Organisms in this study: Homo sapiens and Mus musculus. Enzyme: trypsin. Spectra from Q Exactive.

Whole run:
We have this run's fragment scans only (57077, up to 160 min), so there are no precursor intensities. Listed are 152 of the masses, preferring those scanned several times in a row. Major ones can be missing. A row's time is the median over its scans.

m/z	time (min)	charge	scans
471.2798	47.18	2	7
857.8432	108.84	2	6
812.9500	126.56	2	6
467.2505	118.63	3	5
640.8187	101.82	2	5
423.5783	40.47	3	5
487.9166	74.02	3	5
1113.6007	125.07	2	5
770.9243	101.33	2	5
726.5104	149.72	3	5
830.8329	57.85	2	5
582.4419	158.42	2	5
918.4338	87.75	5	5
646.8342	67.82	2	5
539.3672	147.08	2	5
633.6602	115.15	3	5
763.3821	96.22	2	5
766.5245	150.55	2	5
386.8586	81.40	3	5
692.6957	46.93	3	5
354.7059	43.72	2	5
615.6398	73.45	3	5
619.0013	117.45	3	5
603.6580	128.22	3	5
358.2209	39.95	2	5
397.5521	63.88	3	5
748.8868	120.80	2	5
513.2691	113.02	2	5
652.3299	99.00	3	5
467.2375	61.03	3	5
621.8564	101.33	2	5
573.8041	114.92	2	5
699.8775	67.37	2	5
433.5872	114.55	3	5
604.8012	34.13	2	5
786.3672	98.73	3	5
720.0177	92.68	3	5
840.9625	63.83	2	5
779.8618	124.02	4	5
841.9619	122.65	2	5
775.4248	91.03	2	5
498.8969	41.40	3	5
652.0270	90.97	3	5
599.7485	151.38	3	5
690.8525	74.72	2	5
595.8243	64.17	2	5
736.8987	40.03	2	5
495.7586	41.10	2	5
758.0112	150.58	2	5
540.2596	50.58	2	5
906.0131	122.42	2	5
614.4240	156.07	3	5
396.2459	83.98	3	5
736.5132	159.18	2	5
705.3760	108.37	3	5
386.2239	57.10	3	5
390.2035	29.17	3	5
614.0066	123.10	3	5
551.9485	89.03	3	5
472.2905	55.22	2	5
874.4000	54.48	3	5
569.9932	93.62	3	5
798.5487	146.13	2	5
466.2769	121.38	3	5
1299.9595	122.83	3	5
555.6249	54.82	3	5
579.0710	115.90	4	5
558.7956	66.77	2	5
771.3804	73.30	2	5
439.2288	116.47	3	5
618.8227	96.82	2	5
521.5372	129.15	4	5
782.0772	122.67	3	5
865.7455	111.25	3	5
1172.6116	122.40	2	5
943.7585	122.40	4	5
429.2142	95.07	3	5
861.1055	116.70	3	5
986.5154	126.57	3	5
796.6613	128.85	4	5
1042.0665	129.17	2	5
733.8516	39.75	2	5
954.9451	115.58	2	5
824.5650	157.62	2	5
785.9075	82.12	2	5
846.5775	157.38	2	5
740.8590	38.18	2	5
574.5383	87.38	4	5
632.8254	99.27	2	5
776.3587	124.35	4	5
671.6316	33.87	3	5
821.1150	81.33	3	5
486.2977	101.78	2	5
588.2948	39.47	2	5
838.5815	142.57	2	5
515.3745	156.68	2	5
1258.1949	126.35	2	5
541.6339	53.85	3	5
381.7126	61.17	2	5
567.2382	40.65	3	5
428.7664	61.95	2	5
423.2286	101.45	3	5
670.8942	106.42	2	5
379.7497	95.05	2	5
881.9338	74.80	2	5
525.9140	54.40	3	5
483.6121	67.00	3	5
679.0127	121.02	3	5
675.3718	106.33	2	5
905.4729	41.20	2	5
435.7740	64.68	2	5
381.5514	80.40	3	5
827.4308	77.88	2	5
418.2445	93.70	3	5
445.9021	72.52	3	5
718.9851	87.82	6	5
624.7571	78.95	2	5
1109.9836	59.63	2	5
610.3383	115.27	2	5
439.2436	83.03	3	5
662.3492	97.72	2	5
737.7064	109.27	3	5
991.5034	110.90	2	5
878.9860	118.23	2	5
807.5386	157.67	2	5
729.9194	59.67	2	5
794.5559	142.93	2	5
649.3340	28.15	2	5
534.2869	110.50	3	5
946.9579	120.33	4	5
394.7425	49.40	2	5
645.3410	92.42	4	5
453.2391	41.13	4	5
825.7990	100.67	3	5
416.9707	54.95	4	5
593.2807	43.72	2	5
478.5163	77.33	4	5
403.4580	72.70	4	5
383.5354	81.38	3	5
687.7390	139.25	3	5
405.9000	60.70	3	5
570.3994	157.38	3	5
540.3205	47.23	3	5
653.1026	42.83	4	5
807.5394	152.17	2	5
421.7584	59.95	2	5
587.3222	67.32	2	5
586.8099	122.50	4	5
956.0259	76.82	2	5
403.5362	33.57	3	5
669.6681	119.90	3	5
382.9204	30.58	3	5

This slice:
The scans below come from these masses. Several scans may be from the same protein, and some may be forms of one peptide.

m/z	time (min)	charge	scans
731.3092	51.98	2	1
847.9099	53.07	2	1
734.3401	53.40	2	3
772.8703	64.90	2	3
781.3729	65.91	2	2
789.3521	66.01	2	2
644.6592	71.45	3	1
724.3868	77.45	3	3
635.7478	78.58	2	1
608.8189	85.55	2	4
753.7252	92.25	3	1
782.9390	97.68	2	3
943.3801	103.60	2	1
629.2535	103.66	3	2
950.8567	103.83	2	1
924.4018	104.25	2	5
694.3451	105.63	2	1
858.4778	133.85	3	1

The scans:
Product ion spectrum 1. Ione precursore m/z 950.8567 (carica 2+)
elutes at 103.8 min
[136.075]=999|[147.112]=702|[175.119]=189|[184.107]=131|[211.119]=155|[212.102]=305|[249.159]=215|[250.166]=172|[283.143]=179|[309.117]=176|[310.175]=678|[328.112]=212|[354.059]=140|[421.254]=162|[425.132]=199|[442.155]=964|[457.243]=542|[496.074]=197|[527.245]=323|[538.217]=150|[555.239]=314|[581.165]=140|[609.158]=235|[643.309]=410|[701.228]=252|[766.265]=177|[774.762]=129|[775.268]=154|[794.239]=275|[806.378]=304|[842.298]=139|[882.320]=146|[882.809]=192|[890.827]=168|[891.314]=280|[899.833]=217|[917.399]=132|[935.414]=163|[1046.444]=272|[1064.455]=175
Explained peaks: nothing assigned
Sequence: not identified

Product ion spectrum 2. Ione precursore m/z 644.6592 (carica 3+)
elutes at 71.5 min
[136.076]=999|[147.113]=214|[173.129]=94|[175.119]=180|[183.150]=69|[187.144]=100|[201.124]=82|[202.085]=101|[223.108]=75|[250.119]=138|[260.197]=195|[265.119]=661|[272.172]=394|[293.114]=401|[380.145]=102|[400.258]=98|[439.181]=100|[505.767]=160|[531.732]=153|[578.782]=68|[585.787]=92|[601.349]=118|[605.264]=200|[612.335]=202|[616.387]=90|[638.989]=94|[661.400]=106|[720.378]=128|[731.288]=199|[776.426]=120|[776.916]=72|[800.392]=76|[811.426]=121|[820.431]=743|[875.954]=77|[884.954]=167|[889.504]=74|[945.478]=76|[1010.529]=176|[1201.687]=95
Explained peaks: 147.113 = y1 | 260.197 = y2 | 661.400 = y6 | 776.426 = y7 | 889.504 = y8 | 1201.687 = y11 | 601.349 = y11++ | 720.378 = y13++ | 776.916 = y14++ | 820.431 = y15++ | 884.954 = y16++ | 293.114 = b2 | 380.145 = b3 | 731.288 = b6 | 578.782 = b10++ | 811.426 = y15-H2O++ | 875.954 = y16-H2O++ | 265.119 = a2 | 638.989 = prec-NH3+++ | 173.129 = SL-CO internal | 201.124 = SL internal | 439.181 = SLTD(+21.98) internal | 136.076 = imm Y
Sequence: YESLTDPSKLDSGKELK and a sodium ion in place of a proton (+21.982 Da), position not fixed by the fragments (high)

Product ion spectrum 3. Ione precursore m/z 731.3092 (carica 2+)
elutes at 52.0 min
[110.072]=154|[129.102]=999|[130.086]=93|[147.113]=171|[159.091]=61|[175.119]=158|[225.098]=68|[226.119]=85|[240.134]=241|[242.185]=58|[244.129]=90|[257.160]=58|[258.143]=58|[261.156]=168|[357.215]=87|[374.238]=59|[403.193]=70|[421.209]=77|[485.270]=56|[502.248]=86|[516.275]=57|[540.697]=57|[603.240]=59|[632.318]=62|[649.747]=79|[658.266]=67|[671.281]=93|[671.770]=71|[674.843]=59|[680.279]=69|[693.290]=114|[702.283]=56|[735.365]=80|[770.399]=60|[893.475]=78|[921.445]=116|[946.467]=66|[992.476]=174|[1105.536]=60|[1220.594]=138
Explained peaks: 147.113 = y1 | 261.156 = y2 | 374.238 = y3 | 632.318 = y5 | 258.143 = b2 | 421.209 = b3 | 658.266 = b10++ | 129.102 = y1-H2O | 130.086 = y1-NH3 | 244.129 = y2-NH3 | 357.215 = y3-NH3 | 485.270 = y4-H2O | 240.134 = b2-H2O | 403.193 = b3-H2O | 516.275 = b4-H2O | 649.747 = b10-NH3++
Sequence: EKYIDQEELNK plus an iron(III) ion in place of three protons (+52.911 Da), site not determined (high)

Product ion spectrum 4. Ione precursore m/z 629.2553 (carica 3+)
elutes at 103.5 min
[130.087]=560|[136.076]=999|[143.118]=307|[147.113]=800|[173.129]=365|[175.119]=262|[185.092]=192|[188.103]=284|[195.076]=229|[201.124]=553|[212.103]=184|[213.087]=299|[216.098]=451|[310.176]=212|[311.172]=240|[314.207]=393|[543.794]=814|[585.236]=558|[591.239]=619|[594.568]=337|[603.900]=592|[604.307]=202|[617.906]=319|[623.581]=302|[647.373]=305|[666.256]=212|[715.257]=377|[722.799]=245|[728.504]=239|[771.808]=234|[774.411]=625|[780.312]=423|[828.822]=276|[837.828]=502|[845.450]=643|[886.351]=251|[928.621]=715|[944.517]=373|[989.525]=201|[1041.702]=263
Explained peaks: 147.113 = y1 | 310.176 = y2 | 666.256 = y10++ | 722.799 = y11++ | 780.312 = y12++ | 837.828 = y13++ | 886.351 = y14++ | 591.239 = y14+++ | 212.103 = b2 | 130.087 = y1-NH3 | 771.808 = y12-NH3++ | 828.822 = y13-H2O++ | 195.076 = b2-NH3 | 623.581 = prec-NH3+++ | 136.076 = imm Y
Sequence: NPDDITQEEYGEFYK plus a potassium ion in place of a proton (+37.956 Da), site not determined (high)

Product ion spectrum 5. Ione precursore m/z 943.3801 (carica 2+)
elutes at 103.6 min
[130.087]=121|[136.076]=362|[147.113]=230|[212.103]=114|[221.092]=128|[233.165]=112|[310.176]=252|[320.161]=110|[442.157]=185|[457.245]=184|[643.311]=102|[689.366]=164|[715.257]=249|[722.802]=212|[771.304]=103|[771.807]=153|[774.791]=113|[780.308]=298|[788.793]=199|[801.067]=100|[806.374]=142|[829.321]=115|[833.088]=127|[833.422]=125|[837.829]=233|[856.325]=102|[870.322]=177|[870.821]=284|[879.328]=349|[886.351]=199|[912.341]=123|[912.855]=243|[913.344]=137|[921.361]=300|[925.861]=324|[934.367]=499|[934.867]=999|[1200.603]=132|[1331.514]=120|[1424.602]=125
The same neutral mass as scan 4, in a different charge state and at about the same time. A modification may sit on another residue here, which would move the fragments between the two sites. Shared peaks include scan 4's b2, y1, y2, y11++, y12++, y13++ and y14++.
Explained peaks: 147.113 = y1 | 310.176 = y2 | 457.245 = y3 | 643.311 = y5 | 806.374 = y6 | 1331.514 = y10 | 722.802 = y11++ | 780.308 = y12++ | 837.829 = y13++ | 886.351 = y14++ | 212.103 = b2 | 442.157 = b4 | 130.087 = y1-NH3 | 771.304 = y12-H2O++ | 771.807 = y12-NH3++ | 829.321 = y13-NH3++ | 934.367 = prec-H2O++ | 934.867 = prec-NH3++ | 221.092 = YG internal | 136.076 = imm Y
Sequence: NPDDITQEEYGEFYK and a potassium ion in place of a proton (+37.956 Da), position not fixed by the fragments (high)

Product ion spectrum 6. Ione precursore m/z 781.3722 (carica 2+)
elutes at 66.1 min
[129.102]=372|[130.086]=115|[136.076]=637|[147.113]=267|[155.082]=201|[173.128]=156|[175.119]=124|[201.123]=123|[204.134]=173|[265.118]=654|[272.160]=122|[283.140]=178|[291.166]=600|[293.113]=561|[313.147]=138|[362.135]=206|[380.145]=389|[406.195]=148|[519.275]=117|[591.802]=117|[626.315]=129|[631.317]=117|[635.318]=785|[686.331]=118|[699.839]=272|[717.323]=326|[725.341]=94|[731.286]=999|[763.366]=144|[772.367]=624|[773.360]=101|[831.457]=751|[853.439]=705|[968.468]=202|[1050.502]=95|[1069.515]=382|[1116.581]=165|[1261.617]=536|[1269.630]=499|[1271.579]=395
Against scan 2, the neutral mass is about 370.23 Da lighter. Recurring here: that scan's b2, b3, b6 and y1. Moved by the same mass, divided by the ion's charge: scan 2's y6 to 291.166 (y3 here), y7 to 406.195 (y4 here), y8 to 519.275 (y5 here), y11 to 831.457 (y8 here), y14++ to 591.802 (y11++ here).
Explained peaks: 147.113 = y1 | 204.134 = y2 | 291.166 = y3 | 406.195 = y4 | 519.275 = y5 | 831.457 = y8 | 968.468 = y9 | 1069.515 = y10 | 591.802 = y11++ | 1269.630 = y12 | 635.318 = y12++ | 699.839 = y13++ | 293.113 = b2 | 380.145 = b3 | 731.286 = b6 | 1271.579 = b11 | 129.102 = y1-H2O | 130.086 = y1-NH3 | 626.315 = y12-H2O++ | 362.135 = b3-H2O | 265.118 = a2 | 772.367 = prec-H2O++ | 173.128 = SL-CO internal | 201.123 = SL internal | 136.076 = imm Y
Sequence: YESLTDPSKLDSGK + a sodium ion in place of a proton (+21.982 Da) (site open) (high)

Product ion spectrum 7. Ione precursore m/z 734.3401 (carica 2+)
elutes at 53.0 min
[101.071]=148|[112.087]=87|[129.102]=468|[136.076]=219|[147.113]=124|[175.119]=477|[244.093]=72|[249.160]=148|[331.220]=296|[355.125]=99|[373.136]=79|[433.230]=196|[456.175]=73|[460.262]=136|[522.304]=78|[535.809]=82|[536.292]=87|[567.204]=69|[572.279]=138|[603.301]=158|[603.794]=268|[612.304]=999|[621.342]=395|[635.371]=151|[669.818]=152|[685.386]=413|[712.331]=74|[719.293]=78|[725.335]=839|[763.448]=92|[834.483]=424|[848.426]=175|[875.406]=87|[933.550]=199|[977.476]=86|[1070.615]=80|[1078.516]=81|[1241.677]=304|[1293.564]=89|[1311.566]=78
Explained peaks: 175.119 = y1 | 331.220 = y2 | 460.262 = y3 | 433.230 = y6++ | 612.304 = y9++ | 669.818 = y10++ | 373.136 = b3 | 1293.564 = b10 | 572.279 = y4-NH3 | 848.426 = y6-NH3 | 977.476 = y7-NH3 | 1078.516 = y8-NH3 | 603.301 = y9-H2O++ | 603.794 = y9-NH3++ | 355.125 = b3-H2O | 456.175 = b4-H2O | 725.335 = prec-H2O++ | 244.093 = DQ internal | 101.071 = imm Q | 112.087 = imm R-NH3 | 136.076 = imm Y
Sequence: EDQTEYLEERR (very high)
Probably co-isolated: VKGGGHVAQIYAIR (2+, m/z 734.92): 522.304 = y4 | 536.292 = b6 | 763.448 = y6 | 834.483 = y7 | 933.550 = y8 | 1070.615 = y9 | 1241.677 = y12

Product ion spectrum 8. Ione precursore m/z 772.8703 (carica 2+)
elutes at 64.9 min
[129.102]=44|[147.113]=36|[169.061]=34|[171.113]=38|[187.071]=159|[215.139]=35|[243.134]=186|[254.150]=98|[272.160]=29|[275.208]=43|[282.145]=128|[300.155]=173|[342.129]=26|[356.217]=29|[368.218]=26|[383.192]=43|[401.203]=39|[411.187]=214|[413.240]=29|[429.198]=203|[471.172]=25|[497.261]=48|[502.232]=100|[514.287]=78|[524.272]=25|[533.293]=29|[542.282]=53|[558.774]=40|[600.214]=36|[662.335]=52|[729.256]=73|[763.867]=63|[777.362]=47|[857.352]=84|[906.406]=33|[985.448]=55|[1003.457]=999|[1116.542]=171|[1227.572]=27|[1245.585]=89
Explained peaks: 147.113 = y1 | 275.208 = y2 | 533.293 = y4 | 662.335 = y5 | 777.362 = y6 | 906.406 = y7 | 1003.457 = y8 | 502.232 = y8++ | 1116.542 = y9 | 558.774 = y9++ | 1245.585 = y10 | 187.071 = b2 | 300.155 = b3 | 429.198 = b4 | 542.282 = b5 | 129.102 = y1-H2O | 985.448 = y8-H2O | 1227.572 = y10-H2O | 169.061 = b2-H2O | 282.145 = b3-H2O | 411.187 = b4-H2O | 524.272 = b5-H2O | 272.160 = a3 | 401.203 = a4 | 514.287 = a5 | 763.867 = prec-H2O++ | 171.113 = GL internal | 215.139 = LE-CO internal | 243.134 = LE internal | 342.129 = PED internal | 356.217 = LEL internal | 413.240 = GLEL internal | 471.172 = PEDE internal | 600.214 = PEDEE internal | 729.256 = PEDEEE internal
Sequence: EGLELPEDEEEKK (very high)

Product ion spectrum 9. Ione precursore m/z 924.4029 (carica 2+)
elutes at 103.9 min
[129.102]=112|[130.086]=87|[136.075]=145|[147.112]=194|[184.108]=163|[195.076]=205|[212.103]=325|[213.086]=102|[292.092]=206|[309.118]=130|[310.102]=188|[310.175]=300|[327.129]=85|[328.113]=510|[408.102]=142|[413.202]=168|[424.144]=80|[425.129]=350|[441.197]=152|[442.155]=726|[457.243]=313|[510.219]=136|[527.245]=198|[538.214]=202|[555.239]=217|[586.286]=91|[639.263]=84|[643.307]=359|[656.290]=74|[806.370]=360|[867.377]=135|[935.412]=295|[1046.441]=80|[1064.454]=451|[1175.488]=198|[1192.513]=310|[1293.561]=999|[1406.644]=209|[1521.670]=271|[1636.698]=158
Against scan 4, this peptide measures about 37.95 Da lighter. Shared peaks include that scan's b2, y1 and y2. Moved by the same mass, divided by the ion's charge: scan 4's y14++ to 867.377.
Explained peaks: 147.112 = y1 | 310.175 = y2 | 457.243 = y3 | 586.286 = y4 | 643.307 = y5 | 806.370 = y6 | 935.412 = y7 | 1064.454 = y8 | 1192.513 = y9 | 1293.561 = y10 | 1406.644 = y11 | 1521.670 = y12 | 1636.698 = y13 | 867.377 = y14++ | 212.103 = b2 | 327.129 = b3 | 442.155 = b4 | 555.239 = b5 | 656.290 = b6 | 129.102 = y1-H2O | 130.086 = y1-NH3 | 1046.441 = y8-H2O | 1175.488 = y9-NH3 | 195.076 = b2-NH3 | 309.118 = b3-H2O | 310.102 = b3-NH3 | 424.144 = b4-H2O | 425.129 = b4-NH3 | 538.214 = b5-NH3 | 639.263 = b6-NH3 | 184.108 = a2 | 527.245 = a5 | 213.086 = PD internal | 328.113 = PDD internal | 441.197 = PDDI internal | 136.075 = imm Y
Sequence: NPDDITQEEYGEFYK (very high)

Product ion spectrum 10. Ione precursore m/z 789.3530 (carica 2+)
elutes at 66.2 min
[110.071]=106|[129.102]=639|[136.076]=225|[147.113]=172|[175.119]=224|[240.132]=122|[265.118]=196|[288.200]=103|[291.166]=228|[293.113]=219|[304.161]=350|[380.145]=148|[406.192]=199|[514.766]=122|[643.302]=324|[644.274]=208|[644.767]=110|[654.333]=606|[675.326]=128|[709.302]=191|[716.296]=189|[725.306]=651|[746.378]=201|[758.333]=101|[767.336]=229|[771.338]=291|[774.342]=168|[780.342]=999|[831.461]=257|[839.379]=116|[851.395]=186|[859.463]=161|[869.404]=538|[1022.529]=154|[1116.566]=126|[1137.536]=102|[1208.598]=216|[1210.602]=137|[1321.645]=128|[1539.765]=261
Explained peaks: 147.113 = y1 | 291.166 = y3 | 406.192 = y4 | 831.461 = y8 | 643.302 = y12++ | 293.113 = b2 | 380.145 = b3 | 644.274 = b11++ | 716.296 = b13++ | 129.102 = y1-H2O | 265.118 = a2 | 780.342 = prec-H2O++ | 136.076 = imm Y
Sequence: YESLTDPSKLDSGK with a calcium ion in place of two protons (+37.947 Da) (unlocalised) (low)

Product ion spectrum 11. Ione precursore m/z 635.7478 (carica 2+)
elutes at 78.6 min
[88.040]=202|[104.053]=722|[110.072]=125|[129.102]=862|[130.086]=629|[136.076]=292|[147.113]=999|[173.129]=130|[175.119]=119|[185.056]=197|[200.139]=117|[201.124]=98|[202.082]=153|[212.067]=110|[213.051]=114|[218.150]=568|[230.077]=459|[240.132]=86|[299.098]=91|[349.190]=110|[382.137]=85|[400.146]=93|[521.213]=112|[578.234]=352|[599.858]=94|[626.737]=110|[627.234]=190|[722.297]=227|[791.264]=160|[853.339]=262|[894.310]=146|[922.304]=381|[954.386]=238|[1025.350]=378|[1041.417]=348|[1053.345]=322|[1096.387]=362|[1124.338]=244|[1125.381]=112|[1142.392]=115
Explained peaks: nothing assigned
Sequence: not identified

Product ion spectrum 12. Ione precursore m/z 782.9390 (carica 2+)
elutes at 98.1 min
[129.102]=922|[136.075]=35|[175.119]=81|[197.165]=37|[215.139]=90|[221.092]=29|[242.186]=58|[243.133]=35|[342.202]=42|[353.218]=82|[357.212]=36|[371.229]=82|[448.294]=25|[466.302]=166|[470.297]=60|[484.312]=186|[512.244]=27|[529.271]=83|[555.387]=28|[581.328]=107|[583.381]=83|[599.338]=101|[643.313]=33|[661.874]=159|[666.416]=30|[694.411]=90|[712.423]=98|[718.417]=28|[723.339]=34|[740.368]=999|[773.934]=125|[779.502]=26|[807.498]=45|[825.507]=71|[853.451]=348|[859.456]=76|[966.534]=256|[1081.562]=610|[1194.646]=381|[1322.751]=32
Explained peaks: 175.119 = y1 | 529.271 = y4 | 643.313 = y5 | 740.368 = y6 | 853.451 = y7 | 966.534 = y8 | 1081.562 = y9 | 1194.646 = y10 | 1322.751 = y11 | 661.874 = y11++ | 718.417 = y12++ | 243.133 = b2 | 371.229 = b3 | 484.312 = b4 | 599.338 = b5 | 712.423 = b6 | 825.507 = b7 | 512.244 = y4-NH3 | 723.339 = y6-NH3 | 353.218 = b3-H2O | 466.302 = b4-H2O | 581.328 = b5-H2O | 694.411 = b6-H2O | 807.498 = b7-H2O | 215.139 = a2 | 773.934 = prec-H2O++ | 242.186 = LK internal | 342.202 = IDI internal | 357.212 = KID internal | 470.297 = LKID internal
Sequence: ELKIDIIPNPQER (very high)

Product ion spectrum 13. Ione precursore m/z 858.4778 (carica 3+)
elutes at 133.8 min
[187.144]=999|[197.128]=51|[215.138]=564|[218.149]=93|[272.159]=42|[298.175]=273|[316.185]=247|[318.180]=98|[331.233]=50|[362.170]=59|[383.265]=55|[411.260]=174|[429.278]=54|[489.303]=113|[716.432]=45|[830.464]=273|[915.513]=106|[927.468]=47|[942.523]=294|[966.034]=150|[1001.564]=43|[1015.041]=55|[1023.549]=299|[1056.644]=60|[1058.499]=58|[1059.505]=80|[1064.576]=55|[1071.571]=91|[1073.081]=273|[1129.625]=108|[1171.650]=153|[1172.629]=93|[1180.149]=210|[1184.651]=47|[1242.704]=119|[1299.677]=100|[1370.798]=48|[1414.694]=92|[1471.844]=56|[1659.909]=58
Explained peaks: 218.149 = y2 | 331.233 = y3 | 489.303 = y5 | 716.432 = y7 | 830.464 = y8 | 1056.644 = y10 | 1242.704 = y12 | 1370.798 = y13 | 1471.844 = y14 | 1659.909 = y16 | 915.513 = y18++ | 966.034 = y19++ | 1023.549 = y20++ | 1073.081 = y21++ | 1129.625 = y22++ | 1180.149 = y23++ | 215.138 = b2 | 316.185 = b3 | 1071.571 = b21++ | 1015.041 = y20-NH3++ | 1064.576 = y21-NH3++ | 197.128 = b2-H2O | 298.175 = b3-H2O | 411.260 = b4-H2O | 187.144 = a2 | 272.159 = TGI internal
Sequence: TLTIVDTGIGMTKADLINNLGTIAK (low); TLTLVDTGIGMTKADLINNLGTIAK (low)
The I/L forms fit the peaks equally well.
Probably co-isolated: AVFVDLEPTVIDEIR (2+, m/z 858.47): 318.180 = b3 | 942.523 = y8 | 1184.651 = b11 | 1299.677 = b12

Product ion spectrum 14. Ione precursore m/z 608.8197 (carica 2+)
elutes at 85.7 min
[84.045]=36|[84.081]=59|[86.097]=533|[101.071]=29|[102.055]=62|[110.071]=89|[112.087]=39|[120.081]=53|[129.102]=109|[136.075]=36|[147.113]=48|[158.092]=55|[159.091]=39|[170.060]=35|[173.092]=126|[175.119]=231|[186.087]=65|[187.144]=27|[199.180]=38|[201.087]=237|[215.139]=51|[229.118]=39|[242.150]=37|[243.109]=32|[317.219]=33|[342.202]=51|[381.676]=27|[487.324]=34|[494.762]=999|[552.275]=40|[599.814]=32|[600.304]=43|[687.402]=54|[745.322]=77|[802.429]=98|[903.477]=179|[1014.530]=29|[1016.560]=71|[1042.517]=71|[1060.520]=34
Explained peaks: nothing assigned
Sequence: unknown

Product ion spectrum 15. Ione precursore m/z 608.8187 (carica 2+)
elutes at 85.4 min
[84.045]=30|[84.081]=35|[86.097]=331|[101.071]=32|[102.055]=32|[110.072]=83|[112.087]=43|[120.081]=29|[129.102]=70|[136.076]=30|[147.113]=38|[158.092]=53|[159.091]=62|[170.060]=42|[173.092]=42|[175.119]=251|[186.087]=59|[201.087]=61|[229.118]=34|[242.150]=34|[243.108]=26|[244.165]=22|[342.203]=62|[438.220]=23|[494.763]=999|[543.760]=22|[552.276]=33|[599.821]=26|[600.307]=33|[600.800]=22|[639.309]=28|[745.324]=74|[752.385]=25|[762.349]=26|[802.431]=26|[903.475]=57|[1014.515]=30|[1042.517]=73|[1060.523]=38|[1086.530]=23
Explained peaks: nothing assigned
Sequence: no confident match

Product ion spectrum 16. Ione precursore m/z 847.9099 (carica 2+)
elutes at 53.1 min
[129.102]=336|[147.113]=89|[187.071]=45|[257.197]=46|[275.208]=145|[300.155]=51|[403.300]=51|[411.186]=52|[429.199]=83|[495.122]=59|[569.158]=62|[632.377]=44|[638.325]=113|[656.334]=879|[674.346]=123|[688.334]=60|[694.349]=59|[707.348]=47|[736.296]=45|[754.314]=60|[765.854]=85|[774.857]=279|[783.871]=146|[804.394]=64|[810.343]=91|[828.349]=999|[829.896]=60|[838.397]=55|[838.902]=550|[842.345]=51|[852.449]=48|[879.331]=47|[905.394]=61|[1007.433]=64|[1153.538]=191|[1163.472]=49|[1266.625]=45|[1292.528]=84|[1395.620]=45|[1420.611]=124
Explained peaks: nothing assigned
Sequence: no peptide assigned

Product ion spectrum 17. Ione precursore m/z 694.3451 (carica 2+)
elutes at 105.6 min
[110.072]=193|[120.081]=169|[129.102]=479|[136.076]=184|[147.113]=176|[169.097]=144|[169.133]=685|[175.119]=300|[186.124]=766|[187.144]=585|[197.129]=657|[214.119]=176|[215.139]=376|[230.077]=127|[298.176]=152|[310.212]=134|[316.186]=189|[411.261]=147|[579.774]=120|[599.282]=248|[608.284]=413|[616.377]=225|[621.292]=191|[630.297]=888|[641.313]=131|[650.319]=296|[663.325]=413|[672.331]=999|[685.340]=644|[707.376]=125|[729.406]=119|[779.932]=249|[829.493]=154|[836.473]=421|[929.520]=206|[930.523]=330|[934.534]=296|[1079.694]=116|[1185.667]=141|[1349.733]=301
Explained peaks: 147.113 = y1 | 707.376 = y7 | 215.139 = b2 | 316.186 = b3 | 129.102 = y1-H2O | 197.129 = b2-H2O | 298.176 = b3-H2O | 411.261 = b4-H2O | 187.144 = a2 | 685.340 = prec-H2O++
Sequence: TLTIVDTGIGMTK and a calcium ion in place of two protons (+37.947 Da), position not fixed by the fragments (very low); TLTLVDTGIGMTK plus a calcium ion in place of two protons (+37.947 Da), site not determined (very low)
The I/L forms fit the peaks equally well.

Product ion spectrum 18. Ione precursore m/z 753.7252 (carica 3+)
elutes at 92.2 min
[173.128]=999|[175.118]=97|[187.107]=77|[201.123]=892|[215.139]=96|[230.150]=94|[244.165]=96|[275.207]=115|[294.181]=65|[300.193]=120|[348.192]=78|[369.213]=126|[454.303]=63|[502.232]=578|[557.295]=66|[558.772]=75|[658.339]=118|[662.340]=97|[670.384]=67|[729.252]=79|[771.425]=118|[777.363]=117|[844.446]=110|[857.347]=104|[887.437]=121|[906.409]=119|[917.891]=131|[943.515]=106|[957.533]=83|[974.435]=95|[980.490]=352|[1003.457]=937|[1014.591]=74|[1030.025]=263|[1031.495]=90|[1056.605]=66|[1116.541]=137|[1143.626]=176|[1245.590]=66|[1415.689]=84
Relative to scan 8, this peptide measures about 714.43 Da heavier. The peaks in common include scan 8's y5, y6, y7, y8, y8++, y9, y9++ and y10. Moved by the same mass: scan 8's b3 to 1014.591 (b10 here), b4 to 1143.626 (b11 here).
Explained peaks: 275.207 = y2 | 662.340 = y5 | 777.363 = y6 | 906.409 = y7 | 1003.457 = y8 | 502.232 = y8++ | 1116.541 = y9 | 558.772 = y9++ | 1245.590 = y10 | 1415.689 = y12 | 887.437 = y15++ | 980.490 = y17++ | 1030.025 = y18++ | 201.123 = b2 | 300.193 = b3 | 1014.591 = b10 | 1143.626 = b11 | 369.213 = b4-H2O | 173.128 = a2 | 187.107 = VS internal | 230.150 = TK internal | 729.252 = PEDEEE internal
Sequence: SLVSVTKEGLELPEDEEEKK (very high)

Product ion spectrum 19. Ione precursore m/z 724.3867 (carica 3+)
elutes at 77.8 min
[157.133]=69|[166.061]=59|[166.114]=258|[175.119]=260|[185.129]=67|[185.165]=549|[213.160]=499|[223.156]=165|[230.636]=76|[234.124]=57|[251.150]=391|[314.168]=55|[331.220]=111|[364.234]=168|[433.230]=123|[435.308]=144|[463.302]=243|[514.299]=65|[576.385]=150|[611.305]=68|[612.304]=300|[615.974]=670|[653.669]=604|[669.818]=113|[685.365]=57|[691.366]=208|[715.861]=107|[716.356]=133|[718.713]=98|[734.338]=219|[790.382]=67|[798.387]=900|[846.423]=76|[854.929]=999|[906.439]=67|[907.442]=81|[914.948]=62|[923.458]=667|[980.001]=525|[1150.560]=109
Against scan 7, this peptide measures about 703.47 Da heavier. The peaks in common include scan 7's y1, y2, y6++, y9++ and y10++.
Explained peaks: 175.119 = y1 | 331.220 = y2 | 166.114 = y2++ | 230.636 = y3++ | 433.230 = y6++ | 612.304 = y9++ | 669.818 = y10++ | 734.338 = y11++ | 798.387 = y12++ | 854.929 = y13++ | 923.458 = y14++ | 615.974 = y14+++ | 980.001 = y15++ | 653.669 = y15+++ | 691.366 = y16+++ | 213.160 = b2 | 463.302 = b4 | 576.385 = b5 | 685.365 = y5-NH3 | 846.423 = y13-NH3++ | 914.948 = y14-NH3++ | 185.165 = a2 | 435.308 = a4 | 718.713 = prec-NH3+++ | 223.156 = LH-CO internal | 251.150 = LH internal | 364.234 = ILH internal
Sequence: VILHLKEDQTEYLEERR (very high)

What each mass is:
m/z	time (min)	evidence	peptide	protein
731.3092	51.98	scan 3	EKYIDQEELNK, carrying an iron(III) ion in place of three protons (+52.911 Da) at an undetermined site	HSP90AB1 (or a close relative)
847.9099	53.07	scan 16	no label	-
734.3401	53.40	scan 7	EDQTEYLEERR	HSP90AB1 (or a close relative)
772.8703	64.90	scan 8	EGLELPEDEEEKK	HSP90AB1 (or a close relative)
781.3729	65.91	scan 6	YESLTDPSKLDSGK with a sodium ion in place of a proton (+21.982 Da); the site is not settled	HSP90AB1 (or a close relative)
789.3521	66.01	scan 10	YESLTDPSKLDSGK + a calcium ion in place of two protons (+37.947 Da) (site open) (only a guess)	HSP90AB1 (or a close relative), if the peptide is right
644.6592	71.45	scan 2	YESLTDPSKLDSGKELK with a sodium ion in place of a proton (+21.982 Da) (unlocalised)	HSP90AB1 (or a close relative)
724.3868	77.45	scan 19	VILHLKEDQTEYLEERR	HSP90AB1 (or a close relative)
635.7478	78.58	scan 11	no label	-
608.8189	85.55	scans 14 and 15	no label	-
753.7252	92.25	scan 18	SLVSVTKEGLELPEDEEEKK	HSP90AB1 (or a close relative)
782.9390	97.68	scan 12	ELKIDIIPNPQER	HSP90AB1 (or a close relative)
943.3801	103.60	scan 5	NPDDITQEEYGEFYK with a potassium ion in place of a proton (+37.956 Da) (unlocalised)	HSP90AB1
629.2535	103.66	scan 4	NPDDITQEEYGEFYK and a potassium ion in place of a proton (+37.956 Da), position not fixed by the fragments	HSP90AB1
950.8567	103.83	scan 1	no label	-
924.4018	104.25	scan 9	NPDDITQEEYGEFYK	HSP90AB1
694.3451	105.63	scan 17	TLTIVDTGIGMTK and a calcium ion in place of two protons (+37.947 Da), position not fixed by the fragments (only a guess)	HSP90AB1 (or a close relative), if the peptide is right
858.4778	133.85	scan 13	TLTIVDTGIGMTKADLINNLGTIAK (I or L uncertain)	HSP90AB1 (or a close relative)

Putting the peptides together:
- Scans 2, 3, 4, 5, 6, 7, 8, 9, 12, 13, 18 and 19: 10 peptides of Heat shock protein HSP 90-beta (HSP90AB1, P08238). These scans cover residues 56-107, 181-197, 274-284, 292-306 and 532-551 of its 724 residues. 9 of the peptides could also come from a close relative. Scans 10 and 17 may belong here too.